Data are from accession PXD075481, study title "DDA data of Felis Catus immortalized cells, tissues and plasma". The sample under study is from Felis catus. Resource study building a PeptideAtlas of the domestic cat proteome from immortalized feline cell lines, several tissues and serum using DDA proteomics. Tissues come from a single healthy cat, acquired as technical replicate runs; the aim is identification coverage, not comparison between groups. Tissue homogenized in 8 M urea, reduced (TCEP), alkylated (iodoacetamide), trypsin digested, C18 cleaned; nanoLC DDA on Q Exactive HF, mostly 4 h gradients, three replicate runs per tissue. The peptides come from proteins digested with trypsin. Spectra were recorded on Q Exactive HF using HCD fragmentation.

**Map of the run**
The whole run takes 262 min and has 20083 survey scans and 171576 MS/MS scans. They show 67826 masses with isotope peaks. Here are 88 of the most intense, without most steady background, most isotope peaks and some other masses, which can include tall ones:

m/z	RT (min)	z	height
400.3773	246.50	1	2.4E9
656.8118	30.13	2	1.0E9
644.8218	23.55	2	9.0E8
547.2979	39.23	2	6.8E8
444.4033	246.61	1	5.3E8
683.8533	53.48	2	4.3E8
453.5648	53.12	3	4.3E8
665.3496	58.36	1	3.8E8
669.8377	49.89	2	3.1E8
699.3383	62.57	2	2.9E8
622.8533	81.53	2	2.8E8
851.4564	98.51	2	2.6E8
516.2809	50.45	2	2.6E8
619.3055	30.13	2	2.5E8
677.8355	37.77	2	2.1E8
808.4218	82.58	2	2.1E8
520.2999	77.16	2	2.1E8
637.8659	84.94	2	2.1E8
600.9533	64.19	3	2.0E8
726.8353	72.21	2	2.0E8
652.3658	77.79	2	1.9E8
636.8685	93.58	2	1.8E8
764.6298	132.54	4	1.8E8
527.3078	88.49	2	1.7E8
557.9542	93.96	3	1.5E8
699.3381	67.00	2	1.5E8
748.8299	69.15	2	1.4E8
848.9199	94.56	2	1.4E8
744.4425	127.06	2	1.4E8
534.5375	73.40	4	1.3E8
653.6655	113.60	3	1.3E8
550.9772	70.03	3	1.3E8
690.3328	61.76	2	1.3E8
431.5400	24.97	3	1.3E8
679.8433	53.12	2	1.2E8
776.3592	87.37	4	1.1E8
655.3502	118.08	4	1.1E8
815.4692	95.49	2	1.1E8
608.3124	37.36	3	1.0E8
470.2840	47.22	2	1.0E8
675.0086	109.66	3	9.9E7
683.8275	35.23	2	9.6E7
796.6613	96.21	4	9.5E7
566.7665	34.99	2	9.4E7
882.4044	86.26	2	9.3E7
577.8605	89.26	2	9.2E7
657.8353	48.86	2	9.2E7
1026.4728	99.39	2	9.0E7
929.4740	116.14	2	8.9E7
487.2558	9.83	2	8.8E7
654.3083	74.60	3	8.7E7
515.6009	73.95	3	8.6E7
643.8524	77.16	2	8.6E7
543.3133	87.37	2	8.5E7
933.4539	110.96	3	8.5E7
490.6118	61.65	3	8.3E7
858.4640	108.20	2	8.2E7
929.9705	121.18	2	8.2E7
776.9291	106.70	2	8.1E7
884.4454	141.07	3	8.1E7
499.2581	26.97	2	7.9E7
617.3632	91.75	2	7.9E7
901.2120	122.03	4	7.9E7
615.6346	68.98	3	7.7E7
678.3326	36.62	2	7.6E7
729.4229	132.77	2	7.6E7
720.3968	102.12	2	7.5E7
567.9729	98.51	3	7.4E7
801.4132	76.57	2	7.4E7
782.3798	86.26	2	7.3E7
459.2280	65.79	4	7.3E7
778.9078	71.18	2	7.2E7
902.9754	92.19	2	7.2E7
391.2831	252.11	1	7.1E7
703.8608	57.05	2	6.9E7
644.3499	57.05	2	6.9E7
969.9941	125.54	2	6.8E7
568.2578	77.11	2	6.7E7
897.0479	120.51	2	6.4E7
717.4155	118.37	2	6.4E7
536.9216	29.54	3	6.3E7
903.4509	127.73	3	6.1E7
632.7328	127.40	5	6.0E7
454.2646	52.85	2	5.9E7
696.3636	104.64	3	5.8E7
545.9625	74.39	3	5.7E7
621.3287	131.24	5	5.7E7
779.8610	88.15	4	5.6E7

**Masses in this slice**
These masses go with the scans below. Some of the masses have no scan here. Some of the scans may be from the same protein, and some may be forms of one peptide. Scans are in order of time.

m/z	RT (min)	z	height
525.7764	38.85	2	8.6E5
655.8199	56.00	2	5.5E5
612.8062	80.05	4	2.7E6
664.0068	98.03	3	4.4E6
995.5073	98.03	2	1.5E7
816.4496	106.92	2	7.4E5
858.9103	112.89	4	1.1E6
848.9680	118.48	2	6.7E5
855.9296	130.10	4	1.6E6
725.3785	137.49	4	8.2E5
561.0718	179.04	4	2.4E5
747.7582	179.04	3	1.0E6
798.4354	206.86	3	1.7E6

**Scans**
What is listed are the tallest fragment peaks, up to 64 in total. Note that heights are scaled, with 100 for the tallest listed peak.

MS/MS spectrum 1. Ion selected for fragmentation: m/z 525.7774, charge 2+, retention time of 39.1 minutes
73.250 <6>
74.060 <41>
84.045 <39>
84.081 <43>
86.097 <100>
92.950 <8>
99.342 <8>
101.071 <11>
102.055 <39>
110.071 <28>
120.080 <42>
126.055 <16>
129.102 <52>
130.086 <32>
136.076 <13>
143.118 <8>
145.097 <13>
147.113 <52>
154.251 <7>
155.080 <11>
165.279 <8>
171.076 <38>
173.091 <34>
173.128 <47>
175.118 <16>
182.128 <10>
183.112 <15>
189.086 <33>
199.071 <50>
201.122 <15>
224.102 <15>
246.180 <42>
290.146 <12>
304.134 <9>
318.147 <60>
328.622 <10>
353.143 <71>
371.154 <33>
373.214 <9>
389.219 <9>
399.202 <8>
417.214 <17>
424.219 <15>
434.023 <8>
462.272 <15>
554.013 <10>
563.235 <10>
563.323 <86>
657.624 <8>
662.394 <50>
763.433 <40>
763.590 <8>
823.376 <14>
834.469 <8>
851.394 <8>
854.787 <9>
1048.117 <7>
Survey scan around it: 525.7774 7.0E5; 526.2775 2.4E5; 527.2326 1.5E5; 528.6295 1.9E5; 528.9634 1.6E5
Putative peptide: ESATVTCLVK - confident
Source protein: Ig-like domain-containing protein (A0ABI7X151)
Assigned peaks:
73.250 <6> unassigned
74.060 <41> imm(T)
84.045 <39> imm(E-H2O)
84.081 <43> imm(K-NH3)
86.097 <100> imm(L/I)
92.950 <8> unassigned
99.342 <8> unassigned
101.071 <11> unassigned
102.055 <39> a1
110.071 <28> unassigned
120.080 <42> unassigned
126.055 <16> unassigned
129.102 <52> y1-H2O
130.086 <32> y1-NH3
136.076 <13> unassigned
143.118 <8> unassigned
145.097 <13> int(AT-CO)
147.113 <52> y1
154.251 <7> unassigned
155.080 <11> int(AT-H2O)
165.279 <8> unassigned
171.076 <38> unassigned
173.091 <34> int(AT)
173.128 <47> int(TV-CO)
175.118 <16> unassigned
182.128 <10> unassigned
183.112 <15> int(TV-H2O)
189.086 <33> a2
199.071 <50> b2-H2O
201.122 <15> int(TV)
224.102 <15> unassigned
246.180 <42> y2
290.146 <12> unassigned
304.134 <9> unassigned
318.147 <60> int(TCL)
328.622 <10> unassigned
353.143 <71> unassigned
371.154 <33> b4-H2O
373.214 <9> y7-H2O²⁺
389.219 <9> unassigned
399.202 <8> unassigned
417.214 <17> int(VTCL)
424.219 <15> unassigned
434.023 <8> unassigned
462.272 <15> y4
554.013 <10> unassigned
563.235 <10> unassigned
563.323 <86> y5
657.624 <8> unassigned
662.394 <50> y6
763.433 <40> y7
763.590 <8> unassigned
823.376 <14> unassigned
834.469 <8> y8
851.394 <8> unassigned
854.787 <9> unassigned
1048.117 <7> unassigned

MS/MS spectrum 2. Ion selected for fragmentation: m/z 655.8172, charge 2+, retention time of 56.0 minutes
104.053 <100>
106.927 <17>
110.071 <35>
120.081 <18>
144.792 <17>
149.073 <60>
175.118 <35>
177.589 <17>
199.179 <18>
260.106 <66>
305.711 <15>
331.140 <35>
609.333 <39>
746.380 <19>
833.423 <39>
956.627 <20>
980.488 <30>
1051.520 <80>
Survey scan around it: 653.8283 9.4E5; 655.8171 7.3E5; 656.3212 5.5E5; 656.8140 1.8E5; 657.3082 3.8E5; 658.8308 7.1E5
Putative peptide: MQAFSHSFSIR - confident
Source protein: Tumor protein D52 (TPD52, A0ABI7W8N9)
Assigned peaks:
104.053 <100> imm(M)
106.927 <17> unassigned
110.071 <35> imm(H)
120.081 <18> imm(F)
144.792 <17> unassigned
149.073 <60> unassigned
175.118 <35> y1
177.589 <17> unassigned
199.179 <18> unassigned
260.106 <66> b2
305.711 <15> unassigned
331.140 <35> b3
609.333 <39> y5
746.380 <19> y6
833.423 <39> y7
956.627 <20> unassigned
980.488 <30> y8
1051.520 <80> y9

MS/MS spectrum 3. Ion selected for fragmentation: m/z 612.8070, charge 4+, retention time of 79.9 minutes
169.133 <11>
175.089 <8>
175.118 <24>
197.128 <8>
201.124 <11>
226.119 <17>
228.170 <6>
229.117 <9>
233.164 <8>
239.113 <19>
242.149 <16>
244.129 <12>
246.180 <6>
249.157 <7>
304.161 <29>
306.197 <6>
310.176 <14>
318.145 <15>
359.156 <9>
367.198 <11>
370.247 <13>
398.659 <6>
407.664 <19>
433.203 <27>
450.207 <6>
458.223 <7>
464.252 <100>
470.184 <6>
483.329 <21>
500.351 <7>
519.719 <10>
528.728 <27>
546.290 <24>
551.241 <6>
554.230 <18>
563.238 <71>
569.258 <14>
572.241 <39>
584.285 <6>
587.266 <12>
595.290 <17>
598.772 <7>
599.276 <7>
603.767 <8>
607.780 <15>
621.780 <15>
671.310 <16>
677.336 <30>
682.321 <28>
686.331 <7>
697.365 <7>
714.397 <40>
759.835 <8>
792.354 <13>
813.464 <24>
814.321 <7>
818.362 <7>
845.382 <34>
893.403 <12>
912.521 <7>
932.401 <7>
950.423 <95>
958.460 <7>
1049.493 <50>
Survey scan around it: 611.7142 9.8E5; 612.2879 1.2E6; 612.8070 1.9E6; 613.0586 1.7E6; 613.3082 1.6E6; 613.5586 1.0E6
Putative peptide: KLQIQCVVEDDKVGTDMLEER - confident
Source protein: Elongation factor 1-beta (EEF1B2, A0ABI7ZC41)
Assigned peaks:
169.133 <11> unassigned
175.089 <8> unassigned
175.118 <24> y1
197.128 <8> unassigned
201.124 <11> unassigned
226.119 <17> unassigned
228.170 <6> unassigned
229.117 <9> unassigned
233.164 <8> b4-H2O²⁺
239.113 <19> unassigned
242.149 <16> unassigned
244.129 <12> unassigned
246.180 <6> unassigned
249.157 <7> unassigned
304.161 <29> y2
306.197 <6> b5²⁺
310.176 <14> unassigned
318.145 <15> unassigned
359.156 <9> int(DDK)
367.198 <11> unassigned
370.247 <13> b3
398.659 <6> unassigned
407.664 <19> unassigned
433.203 <27> y3
450.207 <6> unassigned
458.223 <7> int(DDKV)
464.252 <100> unassigned
470.184 <6> unassigned
483.329 <21> b4
500.351 <7> unassigned
519.719 <10> unassigned
528.728 <27> unassigned
546.290 <24> y4
551.241 <6> unassigned
554.230 <18> unassigned
563.238 <71> unassigned
569.258 <14> unassigned
572.241 <39> unassigned
584.285 <6> unassigned
587.266 <12> unassigned
595.290 <17> unassigned
598.772 <7> unassigned
599.276 <7> unassigned
603.767 <8> unassigned
607.780 <15> unassigned
621.780 <15> unassigned
671.310 <16> unassigned
677.336 <30> unassigned
682.321 <28> unassigned
686.331 <7> unassigned
697.365 <7> b6-NH3
714.397 <40> b6
759.835 <8> y13-H2O²⁺
792.354 <13> y6
813.464 <24> b7
814.321 <7> unassigned
818.362 <7> unassigned
845.382 <34> unassigned
893.403 <12> y7
912.521 <7> unassigned
932.401 <7> unassigned
950.423 <95> y8
958.460 <7> unassigned
1049.493 <50> y9

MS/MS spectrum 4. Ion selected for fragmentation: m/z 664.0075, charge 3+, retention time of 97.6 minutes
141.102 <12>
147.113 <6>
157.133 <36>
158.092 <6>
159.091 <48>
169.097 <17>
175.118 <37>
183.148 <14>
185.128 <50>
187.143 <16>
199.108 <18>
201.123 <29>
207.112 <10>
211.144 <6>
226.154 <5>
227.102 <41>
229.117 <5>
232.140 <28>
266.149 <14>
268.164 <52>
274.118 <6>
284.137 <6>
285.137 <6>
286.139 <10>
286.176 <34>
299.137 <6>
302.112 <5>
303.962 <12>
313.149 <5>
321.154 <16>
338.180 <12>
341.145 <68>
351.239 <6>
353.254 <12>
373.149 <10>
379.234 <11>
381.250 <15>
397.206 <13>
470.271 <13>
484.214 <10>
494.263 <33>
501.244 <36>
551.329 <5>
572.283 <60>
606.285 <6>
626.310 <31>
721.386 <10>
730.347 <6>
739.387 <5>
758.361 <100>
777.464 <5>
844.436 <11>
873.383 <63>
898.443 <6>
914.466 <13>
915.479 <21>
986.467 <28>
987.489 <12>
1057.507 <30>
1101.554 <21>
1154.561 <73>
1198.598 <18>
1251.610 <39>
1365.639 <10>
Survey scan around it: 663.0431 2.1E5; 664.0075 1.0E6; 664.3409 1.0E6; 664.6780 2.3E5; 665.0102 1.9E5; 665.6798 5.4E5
Putative peptide: LATLPENPPAIDWAYYR - confident
Source protein: ATP synthase subunit d, mitochondrial (ATP5PD, A0ABI8AKQ6)
Assigned peaks:
141.102 <12> int(PA-CO)
147.113 <6> unassigned
157.133 <36> a2
158.092 <6> y1-NH3
159.091 <48> imm(W)
169.097 <17> int(PA)
175.118 <37> y1
183.148 <14> int(LP-CO)
185.128 <50> b2
187.143 <16> unassigned
199.108 <18> int(PE-CO)
201.123 <29> int(ID-CO)
207.112 <10> unassigned
211.144 <6> int(LP)
226.154 <5> unassigned
227.102 <41> int(PE)
229.117 <5> int(ID)
232.140 <28> unassigned
266.149 <14> int(PPA)
268.164 <52> b3-H2O
274.118 <6> int(DW-CO)
284.137 <6> unassigned
285.137 <6> unassigned
286.139 <10> unassigned
286.176 <34> b3
299.137 <6> unassigned
302.112 <5> int(DW)
303.962 <12> unassigned
313.149 <5> unassigned
321.154 <16> y2-NH3
338.180 <12> y2
341.145 <68> int(PEN)
351.239 <6> unassigned
353.254 <12> unassigned
373.149 <10> int(DWA)
379.234 <11> int(PPAI)
381.250 <15> b4-H2O
397.206 <13> int(PAID)
470.271 <13> unassigned
484.214 <10> y3-NH3
494.263 <33> int(PPAID)
501.244 <36> y3
551.329 <5> unassigned
572.283 <60> y4
606.285 <6> int(PENPPA)
626.310 <31> y10²⁺
721.386 <10> b7-H2O
730.347 <6> unassigned
739.387 <5> unassigned
758.361 <100> y5
777.464 <5> unassigned
844.436 <11> unassigned
873.383 <63> y6
898.443 <6> unassigned
914.466 <13> unassigned
915.479 <21> unassigned
986.467 <28> y7
987.489 <12> unassigned
1057.507 <30> y8
1101.554 <21> unassigned
1154.561 <73> y9
1198.598 <18> unassigned
1251.610 <39> y10
1365.639 <10> unassigned

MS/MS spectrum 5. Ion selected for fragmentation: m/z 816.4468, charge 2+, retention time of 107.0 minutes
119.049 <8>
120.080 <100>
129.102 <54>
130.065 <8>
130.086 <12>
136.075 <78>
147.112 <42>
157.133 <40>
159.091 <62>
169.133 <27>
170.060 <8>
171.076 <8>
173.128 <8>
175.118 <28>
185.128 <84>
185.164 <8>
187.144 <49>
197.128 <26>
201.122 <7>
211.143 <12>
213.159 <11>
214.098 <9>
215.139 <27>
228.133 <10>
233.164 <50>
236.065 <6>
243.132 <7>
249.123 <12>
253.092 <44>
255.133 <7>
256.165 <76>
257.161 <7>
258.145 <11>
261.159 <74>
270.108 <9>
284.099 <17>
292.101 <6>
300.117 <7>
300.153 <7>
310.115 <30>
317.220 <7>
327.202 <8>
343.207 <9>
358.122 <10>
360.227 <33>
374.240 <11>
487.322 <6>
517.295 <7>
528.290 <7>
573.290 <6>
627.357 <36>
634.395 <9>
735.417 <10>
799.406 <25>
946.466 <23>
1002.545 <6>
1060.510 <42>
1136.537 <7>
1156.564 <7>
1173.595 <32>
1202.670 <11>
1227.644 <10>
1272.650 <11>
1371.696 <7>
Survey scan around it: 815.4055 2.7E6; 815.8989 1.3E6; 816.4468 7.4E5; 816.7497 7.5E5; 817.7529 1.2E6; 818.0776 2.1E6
Putative peptide: FLVVLNFGDVGQPAR - confident
Source protein: Glycosyl hydrolase family 13 catalytic domain-containing protein (SLC3A2, A0ABI8A966)
Assigned peaks:
119.049 <8> unassigned
120.080 <100> imm(F)
129.102 <54> unassigned
130.065 <8> unassigned
130.086 <12> unassigned
136.075 <78> unassigned
147.112 <42> unassigned
157.133 <40> unassigned
159.091 <62> unassigned
169.133 <27> unassigned
170.060 <8> unassigned
171.076 <8> unassigned
173.128 <8> unassigned
175.118 <28> y1
185.128 <84> unassigned
185.164 <8> unassigned
187.144 <49> unassigned
197.128 <26> unassigned
201.122 <7> unassigned
211.143 <12> unassigned
213.159 <11> unassigned
214.098 <9> unassigned
215.139 <27> unassigned
228.133 <10> unassigned
233.164 <50> a2
236.065 <6> unassigned
243.132 <7> unassigned
249.123 <12> unassigned
253.092 <44> unassigned
255.133 <7> unassigned
256.165 <76> unassigned
257.161 <7> unassigned
258.145 <11> unassigned
261.159 <74> b2
270.108 <9> unassigned
284.099 <17> unassigned
292.101 <6> unassigned
300.117 <7> unassigned
300.153 <7> unassigned
310.115 <30> unassigned
317.220 <7> unassigned
327.202 <8> int(VLN)
343.207 <9> y3
358.122 <10> unassigned
360.227 <33> b3
374.240 <11> unassigned
487.322 <6> unassigned
517.295 <7> unassigned
528.290 <7> y5
573.290 <6> unassigned
627.357 <36> y6
634.395 <9> unassigned
735.417 <10> unassigned
799.406 <25> y8
946.466 <23> y9
1002.545 <6> unassigned
1060.510 <42> y10
1136.537 <7> unassigned
1156.564 <7> y11-NH3
1173.595 <32> y11
1202.670 <11> unassigned
1227.644 <10> unassigned
1272.650 <11> y12
1371.696 <7> unassigned

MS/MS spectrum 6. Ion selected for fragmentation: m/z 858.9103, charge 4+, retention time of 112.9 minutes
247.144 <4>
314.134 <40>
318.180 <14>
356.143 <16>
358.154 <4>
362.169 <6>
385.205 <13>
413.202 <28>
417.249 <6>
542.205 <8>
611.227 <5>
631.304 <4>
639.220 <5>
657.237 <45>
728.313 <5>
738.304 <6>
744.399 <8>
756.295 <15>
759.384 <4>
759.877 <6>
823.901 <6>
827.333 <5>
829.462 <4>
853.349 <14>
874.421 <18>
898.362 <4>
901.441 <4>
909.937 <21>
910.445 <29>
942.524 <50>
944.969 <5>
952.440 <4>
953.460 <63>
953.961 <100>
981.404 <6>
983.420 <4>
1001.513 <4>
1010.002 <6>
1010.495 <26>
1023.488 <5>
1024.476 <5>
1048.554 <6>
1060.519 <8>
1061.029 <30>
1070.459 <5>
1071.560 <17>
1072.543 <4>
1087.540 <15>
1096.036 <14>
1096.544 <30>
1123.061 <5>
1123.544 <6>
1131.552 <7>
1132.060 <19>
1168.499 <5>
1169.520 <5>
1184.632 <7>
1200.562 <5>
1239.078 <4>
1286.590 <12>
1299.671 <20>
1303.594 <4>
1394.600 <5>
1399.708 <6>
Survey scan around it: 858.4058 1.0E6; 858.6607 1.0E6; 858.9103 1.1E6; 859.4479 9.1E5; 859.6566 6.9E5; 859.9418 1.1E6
Putative peptide: TDPVPEEGEDVAATISATETLSEEEQQELRR isolated at M+3 - fairly confident
Source protein: Tumor protein D52 (TPD52, A0ABI7W8N9)
Assigned peaks:
247.144 <4> unassigned
314.134 <40> b3
318.180 <14> unassigned
356.143 <16> int(PEE)
358.154 <4> unassigned
362.169 <6> unassigned
385.205 <13> a4
413.202 <28> b4
417.249 <6> unassigned
542.205 <8> int(PEEGE)
611.227 <5> unassigned
631.304 <4> unassigned
639.220 <5> unassigned
657.237 <45> int(PEEGED)
728.313 <5> unassigned
738.304 <6> unassigned
744.399 <8> unassigned
756.295 <15> unassigned
759.384 <4> y12²⁺
759.877 <6> unassigned
823.901 <6> y13²⁺
827.333 <5> unassigned
829.462 <4> y6
853.349 <14> unassigned
874.421 <18> y14²⁺
898.362 <4> unassigned
901.441 <4> y15-NH3²⁺
909.937 <21> y15²⁺
910.445 <29> y15²⁺ M+1
942.524 <50> unassigned
944.969 <5> unassigned
952.440 <4> unassigned
953.460 <63> y16²⁺
953.961 <100> y16²⁺ M+1
981.404 <6> unassigned
983.420 <4> unassigned
1001.513 <4> unassigned
1010.002 <6> y17²⁺
1010.495 <26> unassigned
1023.488 <5> unassigned
1024.476 <5> unassigned
1048.554 <6> unassigned
1060.519 <8> y18²⁺
1061.029 <30> y18²⁺ M+1
1070.459 <5> unassigned
1071.560 <17> unassigned
1072.543 <4> unassigned
1087.540 <15> y8
1096.036 <14> y19²⁺
1096.544 <30> y19²⁺ M+1
1123.061 <5> y20-NH3²⁺
1123.544 <6> unassigned
1131.552 <7> y20²⁺
1132.060 <19> y20²⁺ M+1
1168.499 <5> b11
1169.520 <5> unassigned
1184.632 <7> unassigned
1200.562 <5> unassigned
1239.078 <4> unassigned
1286.590 <12> y10-NH3
1299.671 <20> unassigned
1303.594 <4> unassigned
1394.600 <5> unassigned
1399.708 <6> unassigned

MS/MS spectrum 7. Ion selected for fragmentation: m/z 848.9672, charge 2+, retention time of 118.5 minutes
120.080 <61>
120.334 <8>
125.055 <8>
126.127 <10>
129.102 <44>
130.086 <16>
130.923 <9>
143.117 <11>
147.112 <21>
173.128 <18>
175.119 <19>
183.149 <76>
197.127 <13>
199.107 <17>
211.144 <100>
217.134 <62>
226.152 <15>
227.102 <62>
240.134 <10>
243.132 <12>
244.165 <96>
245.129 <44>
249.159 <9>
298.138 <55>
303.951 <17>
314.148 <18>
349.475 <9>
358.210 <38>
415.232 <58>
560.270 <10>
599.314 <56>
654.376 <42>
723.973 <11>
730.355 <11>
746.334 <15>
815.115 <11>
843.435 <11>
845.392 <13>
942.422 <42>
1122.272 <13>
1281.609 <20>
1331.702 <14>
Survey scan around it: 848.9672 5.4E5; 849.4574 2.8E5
Putative peptide: not identified

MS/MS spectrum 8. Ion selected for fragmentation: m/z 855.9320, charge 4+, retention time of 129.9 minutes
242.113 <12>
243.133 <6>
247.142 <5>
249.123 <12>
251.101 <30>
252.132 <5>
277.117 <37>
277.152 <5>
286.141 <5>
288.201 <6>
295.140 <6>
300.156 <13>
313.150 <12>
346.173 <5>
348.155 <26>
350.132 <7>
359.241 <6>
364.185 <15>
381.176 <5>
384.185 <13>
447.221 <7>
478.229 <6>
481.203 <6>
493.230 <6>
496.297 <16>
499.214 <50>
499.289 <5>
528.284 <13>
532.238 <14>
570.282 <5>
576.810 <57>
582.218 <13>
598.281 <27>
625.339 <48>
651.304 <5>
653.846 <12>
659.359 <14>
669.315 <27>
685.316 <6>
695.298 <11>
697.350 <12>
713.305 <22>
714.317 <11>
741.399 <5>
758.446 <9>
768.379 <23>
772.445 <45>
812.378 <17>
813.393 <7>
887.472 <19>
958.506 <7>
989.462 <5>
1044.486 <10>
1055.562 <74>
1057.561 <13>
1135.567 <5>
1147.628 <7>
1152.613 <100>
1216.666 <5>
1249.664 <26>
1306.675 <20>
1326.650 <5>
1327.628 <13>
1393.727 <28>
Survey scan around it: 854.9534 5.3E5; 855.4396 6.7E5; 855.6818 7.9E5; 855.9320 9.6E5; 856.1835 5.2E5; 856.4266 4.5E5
Putative peptide: SYIEGYVPSQADVAVFEAVSGPPPADLYHALR isolated at M+2 - confident
Source protein: Elongation factor 1-beta (EEF1B2, A0ABI7ZC41)
Assigned peaks:
242.113 <12> int(SGP)
243.133 <6> int(IE)
247.142 <5> int(VF)
249.123 <12> int(FE-CO)
251.101 <30> b2
252.132 <5> int(GPP)
277.117 <37> int(FE)
277.152 <5> int(YI)
286.141 <5> int(ADV)
288.201 <6> y2
295.140 <6> int(PSQ-H2O)
300.156 <13> int(IEG)
313.150 <12> int(PSQ)
346.173 <5> b3-H2O
348.155 <26> int(FEA)
350.132 <7> int(EGY)
359.241 <6> y3
364.185 <15> b3
381.176 <5> int(PPAD)
384.185 <13> int(PSQA)
447.221 <7> int(YVPS)
478.229 <6> int(PPPAD)
481.203 <6> unassigned
493.230 <6> b4
496.297 <16> y4
499.214 <50> int(PSQAD)
499.289 <5> unassigned
528.284 <13> y9²⁺
532.238 <14> b5-H2O
570.282 <5> unassigned
576.810 <57> y10²⁺
582.218 <13> unassigned
598.281 <27> int(PSQADV)
625.339 <48> y11²⁺
651.304 <5> unassigned
653.846 <12> y12²⁺
659.359 <14> y5
669.315 <27> unassigned
685.316 <6> a6
695.298 <11> b6-H2O
697.350 <12> unassigned
713.305 <22> b6
714.317 <11> unassigned
741.399 <5> unassigned
758.446 <9> unassigned
768.379 <23> unassigned
772.445 <45> y6
812.378 <17> b7
813.393 <7> unassigned
887.472 <19> y7
958.506 <7> y8
989.462 <5> unassigned
1044.486 <10> unassigned
1055.562 <74> y9
1057.561 <13> unassigned
1135.567 <5> unassigned
1147.628 <7> unassigned
1152.613 <100> y10
1216.666 <5> unassigned
1249.664 <26> y11
1306.675 <20> y12
1326.650 <5> unassigned
1327.628 <13> unassigned
1393.727 <28> y13

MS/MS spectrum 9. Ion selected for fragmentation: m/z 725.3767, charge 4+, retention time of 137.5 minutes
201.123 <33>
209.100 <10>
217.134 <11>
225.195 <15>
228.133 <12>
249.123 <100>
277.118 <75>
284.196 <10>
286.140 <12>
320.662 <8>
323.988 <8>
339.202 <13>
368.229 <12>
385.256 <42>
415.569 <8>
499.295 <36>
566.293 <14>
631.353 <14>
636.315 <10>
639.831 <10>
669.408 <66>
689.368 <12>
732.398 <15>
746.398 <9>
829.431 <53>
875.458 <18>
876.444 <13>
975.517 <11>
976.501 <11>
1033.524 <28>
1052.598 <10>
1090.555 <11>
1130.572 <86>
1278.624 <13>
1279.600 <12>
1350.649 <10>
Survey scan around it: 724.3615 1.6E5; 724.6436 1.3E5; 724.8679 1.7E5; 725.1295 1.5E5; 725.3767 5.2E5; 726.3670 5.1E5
Putative peptide: FEVGDIMLIRDHINLPGFC(cam)GLNPLR isolated at M+2 - tentative; else FEVGDIMLIRDHIN(deam)LPGFC(cam)GLNPLR isolated at M+1 - tentative
Deamidation and a 13C precursor both add about 1 Da.
Source protein: Purine nucleoside phosphorylase (PNP, A0ABI7XWD4)
Assigned peaks, assuming the first:
201.123 <33> unassigned
209.100 <10> unassigned
217.134 <11> unassigned
225.195 <15> unassigned
228.133 <12> int(IN)
249.123 <100> a2
277.118 <75> b2
284.196 <10> unassigned
286.140 <12> int(EVG)
320.662 <8> unassigned
323.988 <8> unassigned
339.202 <13> unassigned
368.229 <12> y3-NH3
385.256 <42> y3
415.569 <8> unassigned
499.295 <36> y4
566.293 <14> unassigned
631.353 <14> unassigned
636.315 <10> unassigned
639.831 <10> unassigned
669.408 <66> y6
689.368 <12> unassigned
732.398 <15> unassigned
746.398 <9> unassigned
829.431 <53> y7
875.458 <18> b15-NH3²⁺
876.444 <13> unassigned
975.517 <11> unassigned
976.501 <11> y8
1033.524 <28> y9
1052.598 <10> unassigned
1090.555 <11> unassigned
1130.572 <86> y10
1278.624 <13> unassigned
1279.600 <12> unassigned
1350.649 <10> unassigned

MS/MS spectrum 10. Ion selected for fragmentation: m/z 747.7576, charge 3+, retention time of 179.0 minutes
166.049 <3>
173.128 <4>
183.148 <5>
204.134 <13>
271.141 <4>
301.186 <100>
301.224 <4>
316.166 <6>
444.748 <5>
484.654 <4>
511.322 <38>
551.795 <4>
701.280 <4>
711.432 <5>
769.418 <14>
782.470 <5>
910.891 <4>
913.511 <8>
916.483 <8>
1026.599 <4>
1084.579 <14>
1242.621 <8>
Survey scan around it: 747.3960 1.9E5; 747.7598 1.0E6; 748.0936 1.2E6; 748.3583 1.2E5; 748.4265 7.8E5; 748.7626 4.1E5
Putative peptide: AAQKLEQFVSILMASIPLPGK - confident
Source protein: Purine nucleoside phosphorylase (PNP, A0ABI7XWD4)
Assigned peaks:
166.049 <3> unassigned
173.128 <4> unassigned
183.148 <5> unassigned
204.134 <13> y2
271.141 <4> b3
301.186 <100> y3
301.224 <4> unassigned
316.166 <6> int(LMA)
444.748 <5> unassigned
484.654 <4> unassigned
511.322 <38> y5
551.795 <4> b10²⁺
701.280 <4> unassigned
711.432 <5> y7
769.418 <14> b7
782.470 <5> y8
910.891 <4> unassigned
913.511 <8> y9
916.483 <8> b8
1026.599 <4> y10
1084.579 <14> b10-H2O
1242.621 <8> unassigned

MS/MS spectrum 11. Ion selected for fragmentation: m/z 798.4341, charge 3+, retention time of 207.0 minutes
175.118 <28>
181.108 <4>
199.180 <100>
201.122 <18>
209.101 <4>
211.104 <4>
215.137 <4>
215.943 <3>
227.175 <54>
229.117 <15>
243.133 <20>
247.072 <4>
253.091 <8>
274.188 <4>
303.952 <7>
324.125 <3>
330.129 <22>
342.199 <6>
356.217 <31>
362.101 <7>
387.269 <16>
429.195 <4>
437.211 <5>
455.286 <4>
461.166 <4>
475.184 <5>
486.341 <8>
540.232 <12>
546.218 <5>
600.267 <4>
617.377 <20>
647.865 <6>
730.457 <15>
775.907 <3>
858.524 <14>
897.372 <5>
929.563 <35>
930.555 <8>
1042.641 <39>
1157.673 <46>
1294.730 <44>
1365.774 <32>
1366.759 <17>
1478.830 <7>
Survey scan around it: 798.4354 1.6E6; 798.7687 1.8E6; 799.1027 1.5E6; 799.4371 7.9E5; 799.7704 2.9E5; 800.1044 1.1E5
Putative peptide: LLEVVDDMLAHDIAQLMVLVR - confident
Source protein: EH domain containing 3 (EHD3, A0ABI7WSP7)
Assigned peaks:
175.118 <28> y1
181.108 <4> int(AH-CO)
199.180 <100> a2
201.122 <18> int(EV-CO)
209.101 <4> int(AH)
211.104 <4> unassigned
215.137 <4> int(LE-CO)
215.943 <3> unassigned
227.175 <54> b2
229.117 <15> int(EV)
243.133 <20> int(LE)
247.072 <4> int(DM)
253.091 <8> int(HD)
274.188 <4> y2
303.952 <7> unassigned
324.125 <3> unassigned
330.129 <22> int(VDD)
342.199 <6> int(LEV)
356.217 <31> b3
362.101 <7> int(DDM)
387.269 <16> y3
429.195 <4> int(VVDD)
437.211 <5> int(LAHD)
455.286 <4> b4
461.166 <4> int(VDDM)
475.184 <5> int(DDML)
486.341 <8> y4
540.232 <12> unassigned
546.218 <5> unassigned
600.267 <4> unassigned
617.377 <20> y5
647.865 <6> y11²⁺
730.457 <15> y6
775.907 <3> unassigned
858.524 <14> y7
897.372 <5> unassigned
929.563 <35> y8
930.555 <8> unassigned
1042.641 <39> y9
1157.673 <46> y10
1294.730 <44> y11
1365.774 <32> y12
1366.759 <17> unassigned
1478.830 <7> y13

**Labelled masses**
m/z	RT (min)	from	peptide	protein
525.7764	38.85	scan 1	ESATVTCLVK	Ig-like domain-containing protein (A0ABI7X151)
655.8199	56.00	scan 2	MQAFSHSFSIR	TPD52
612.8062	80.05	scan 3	KLQIQCVVEDDKVGTDMLEER	EEF1B2
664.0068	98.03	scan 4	LATLPENPPAIDWAYYR	ATP5PD
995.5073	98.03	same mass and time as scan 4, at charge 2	LATLPENPPAIDWAYYR	ATP5PD
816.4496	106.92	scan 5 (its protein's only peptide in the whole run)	FLVVLNFGDVGQPAR	SLC3A2 (rests on one peptide)
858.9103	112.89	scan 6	TDPVPEEGEDVAATISATETLSEEEQQELRR isolated at M+3	TPD52
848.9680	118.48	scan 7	unlabelled	-
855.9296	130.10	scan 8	SYIEGYVPSQADVAVFEAVSGPPPADLYHALR isolated at M+2	EEF1B2
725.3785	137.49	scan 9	FEVGDIMLIRDHINLPGFC(cam)GLNPLR isolated at M+2 (uncertain)	PNP
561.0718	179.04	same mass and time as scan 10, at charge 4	AAQKLEQFVSILMASIPLPGK	PNP
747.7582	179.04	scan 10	AAQKLEQFVSILMASIPLPGK	PNP
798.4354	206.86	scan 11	LLEVVDDMLAHDIAQLMVLVR	EHD3

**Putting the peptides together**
- Scans 2 and 6: 2 peptides of Tumor protein D52 (TPD52, A0ABI7W8N9). These scans cover residues 143-173 and 262-272 of its 338 residues.
- Scans 3 and 8: 2 peptides of Elongation factor 1-beta (EEF1B2, A0ABI7ZC41). These scans cover residues 23-54 and 186-206 of its 225 residues.
- Scans 9 and 10: 2 peptides of Purine nucleoside phosphorylase (PNP, A0ABI7XWD4). These scans cover residues 138-162 and 281-301 of its 303 residues.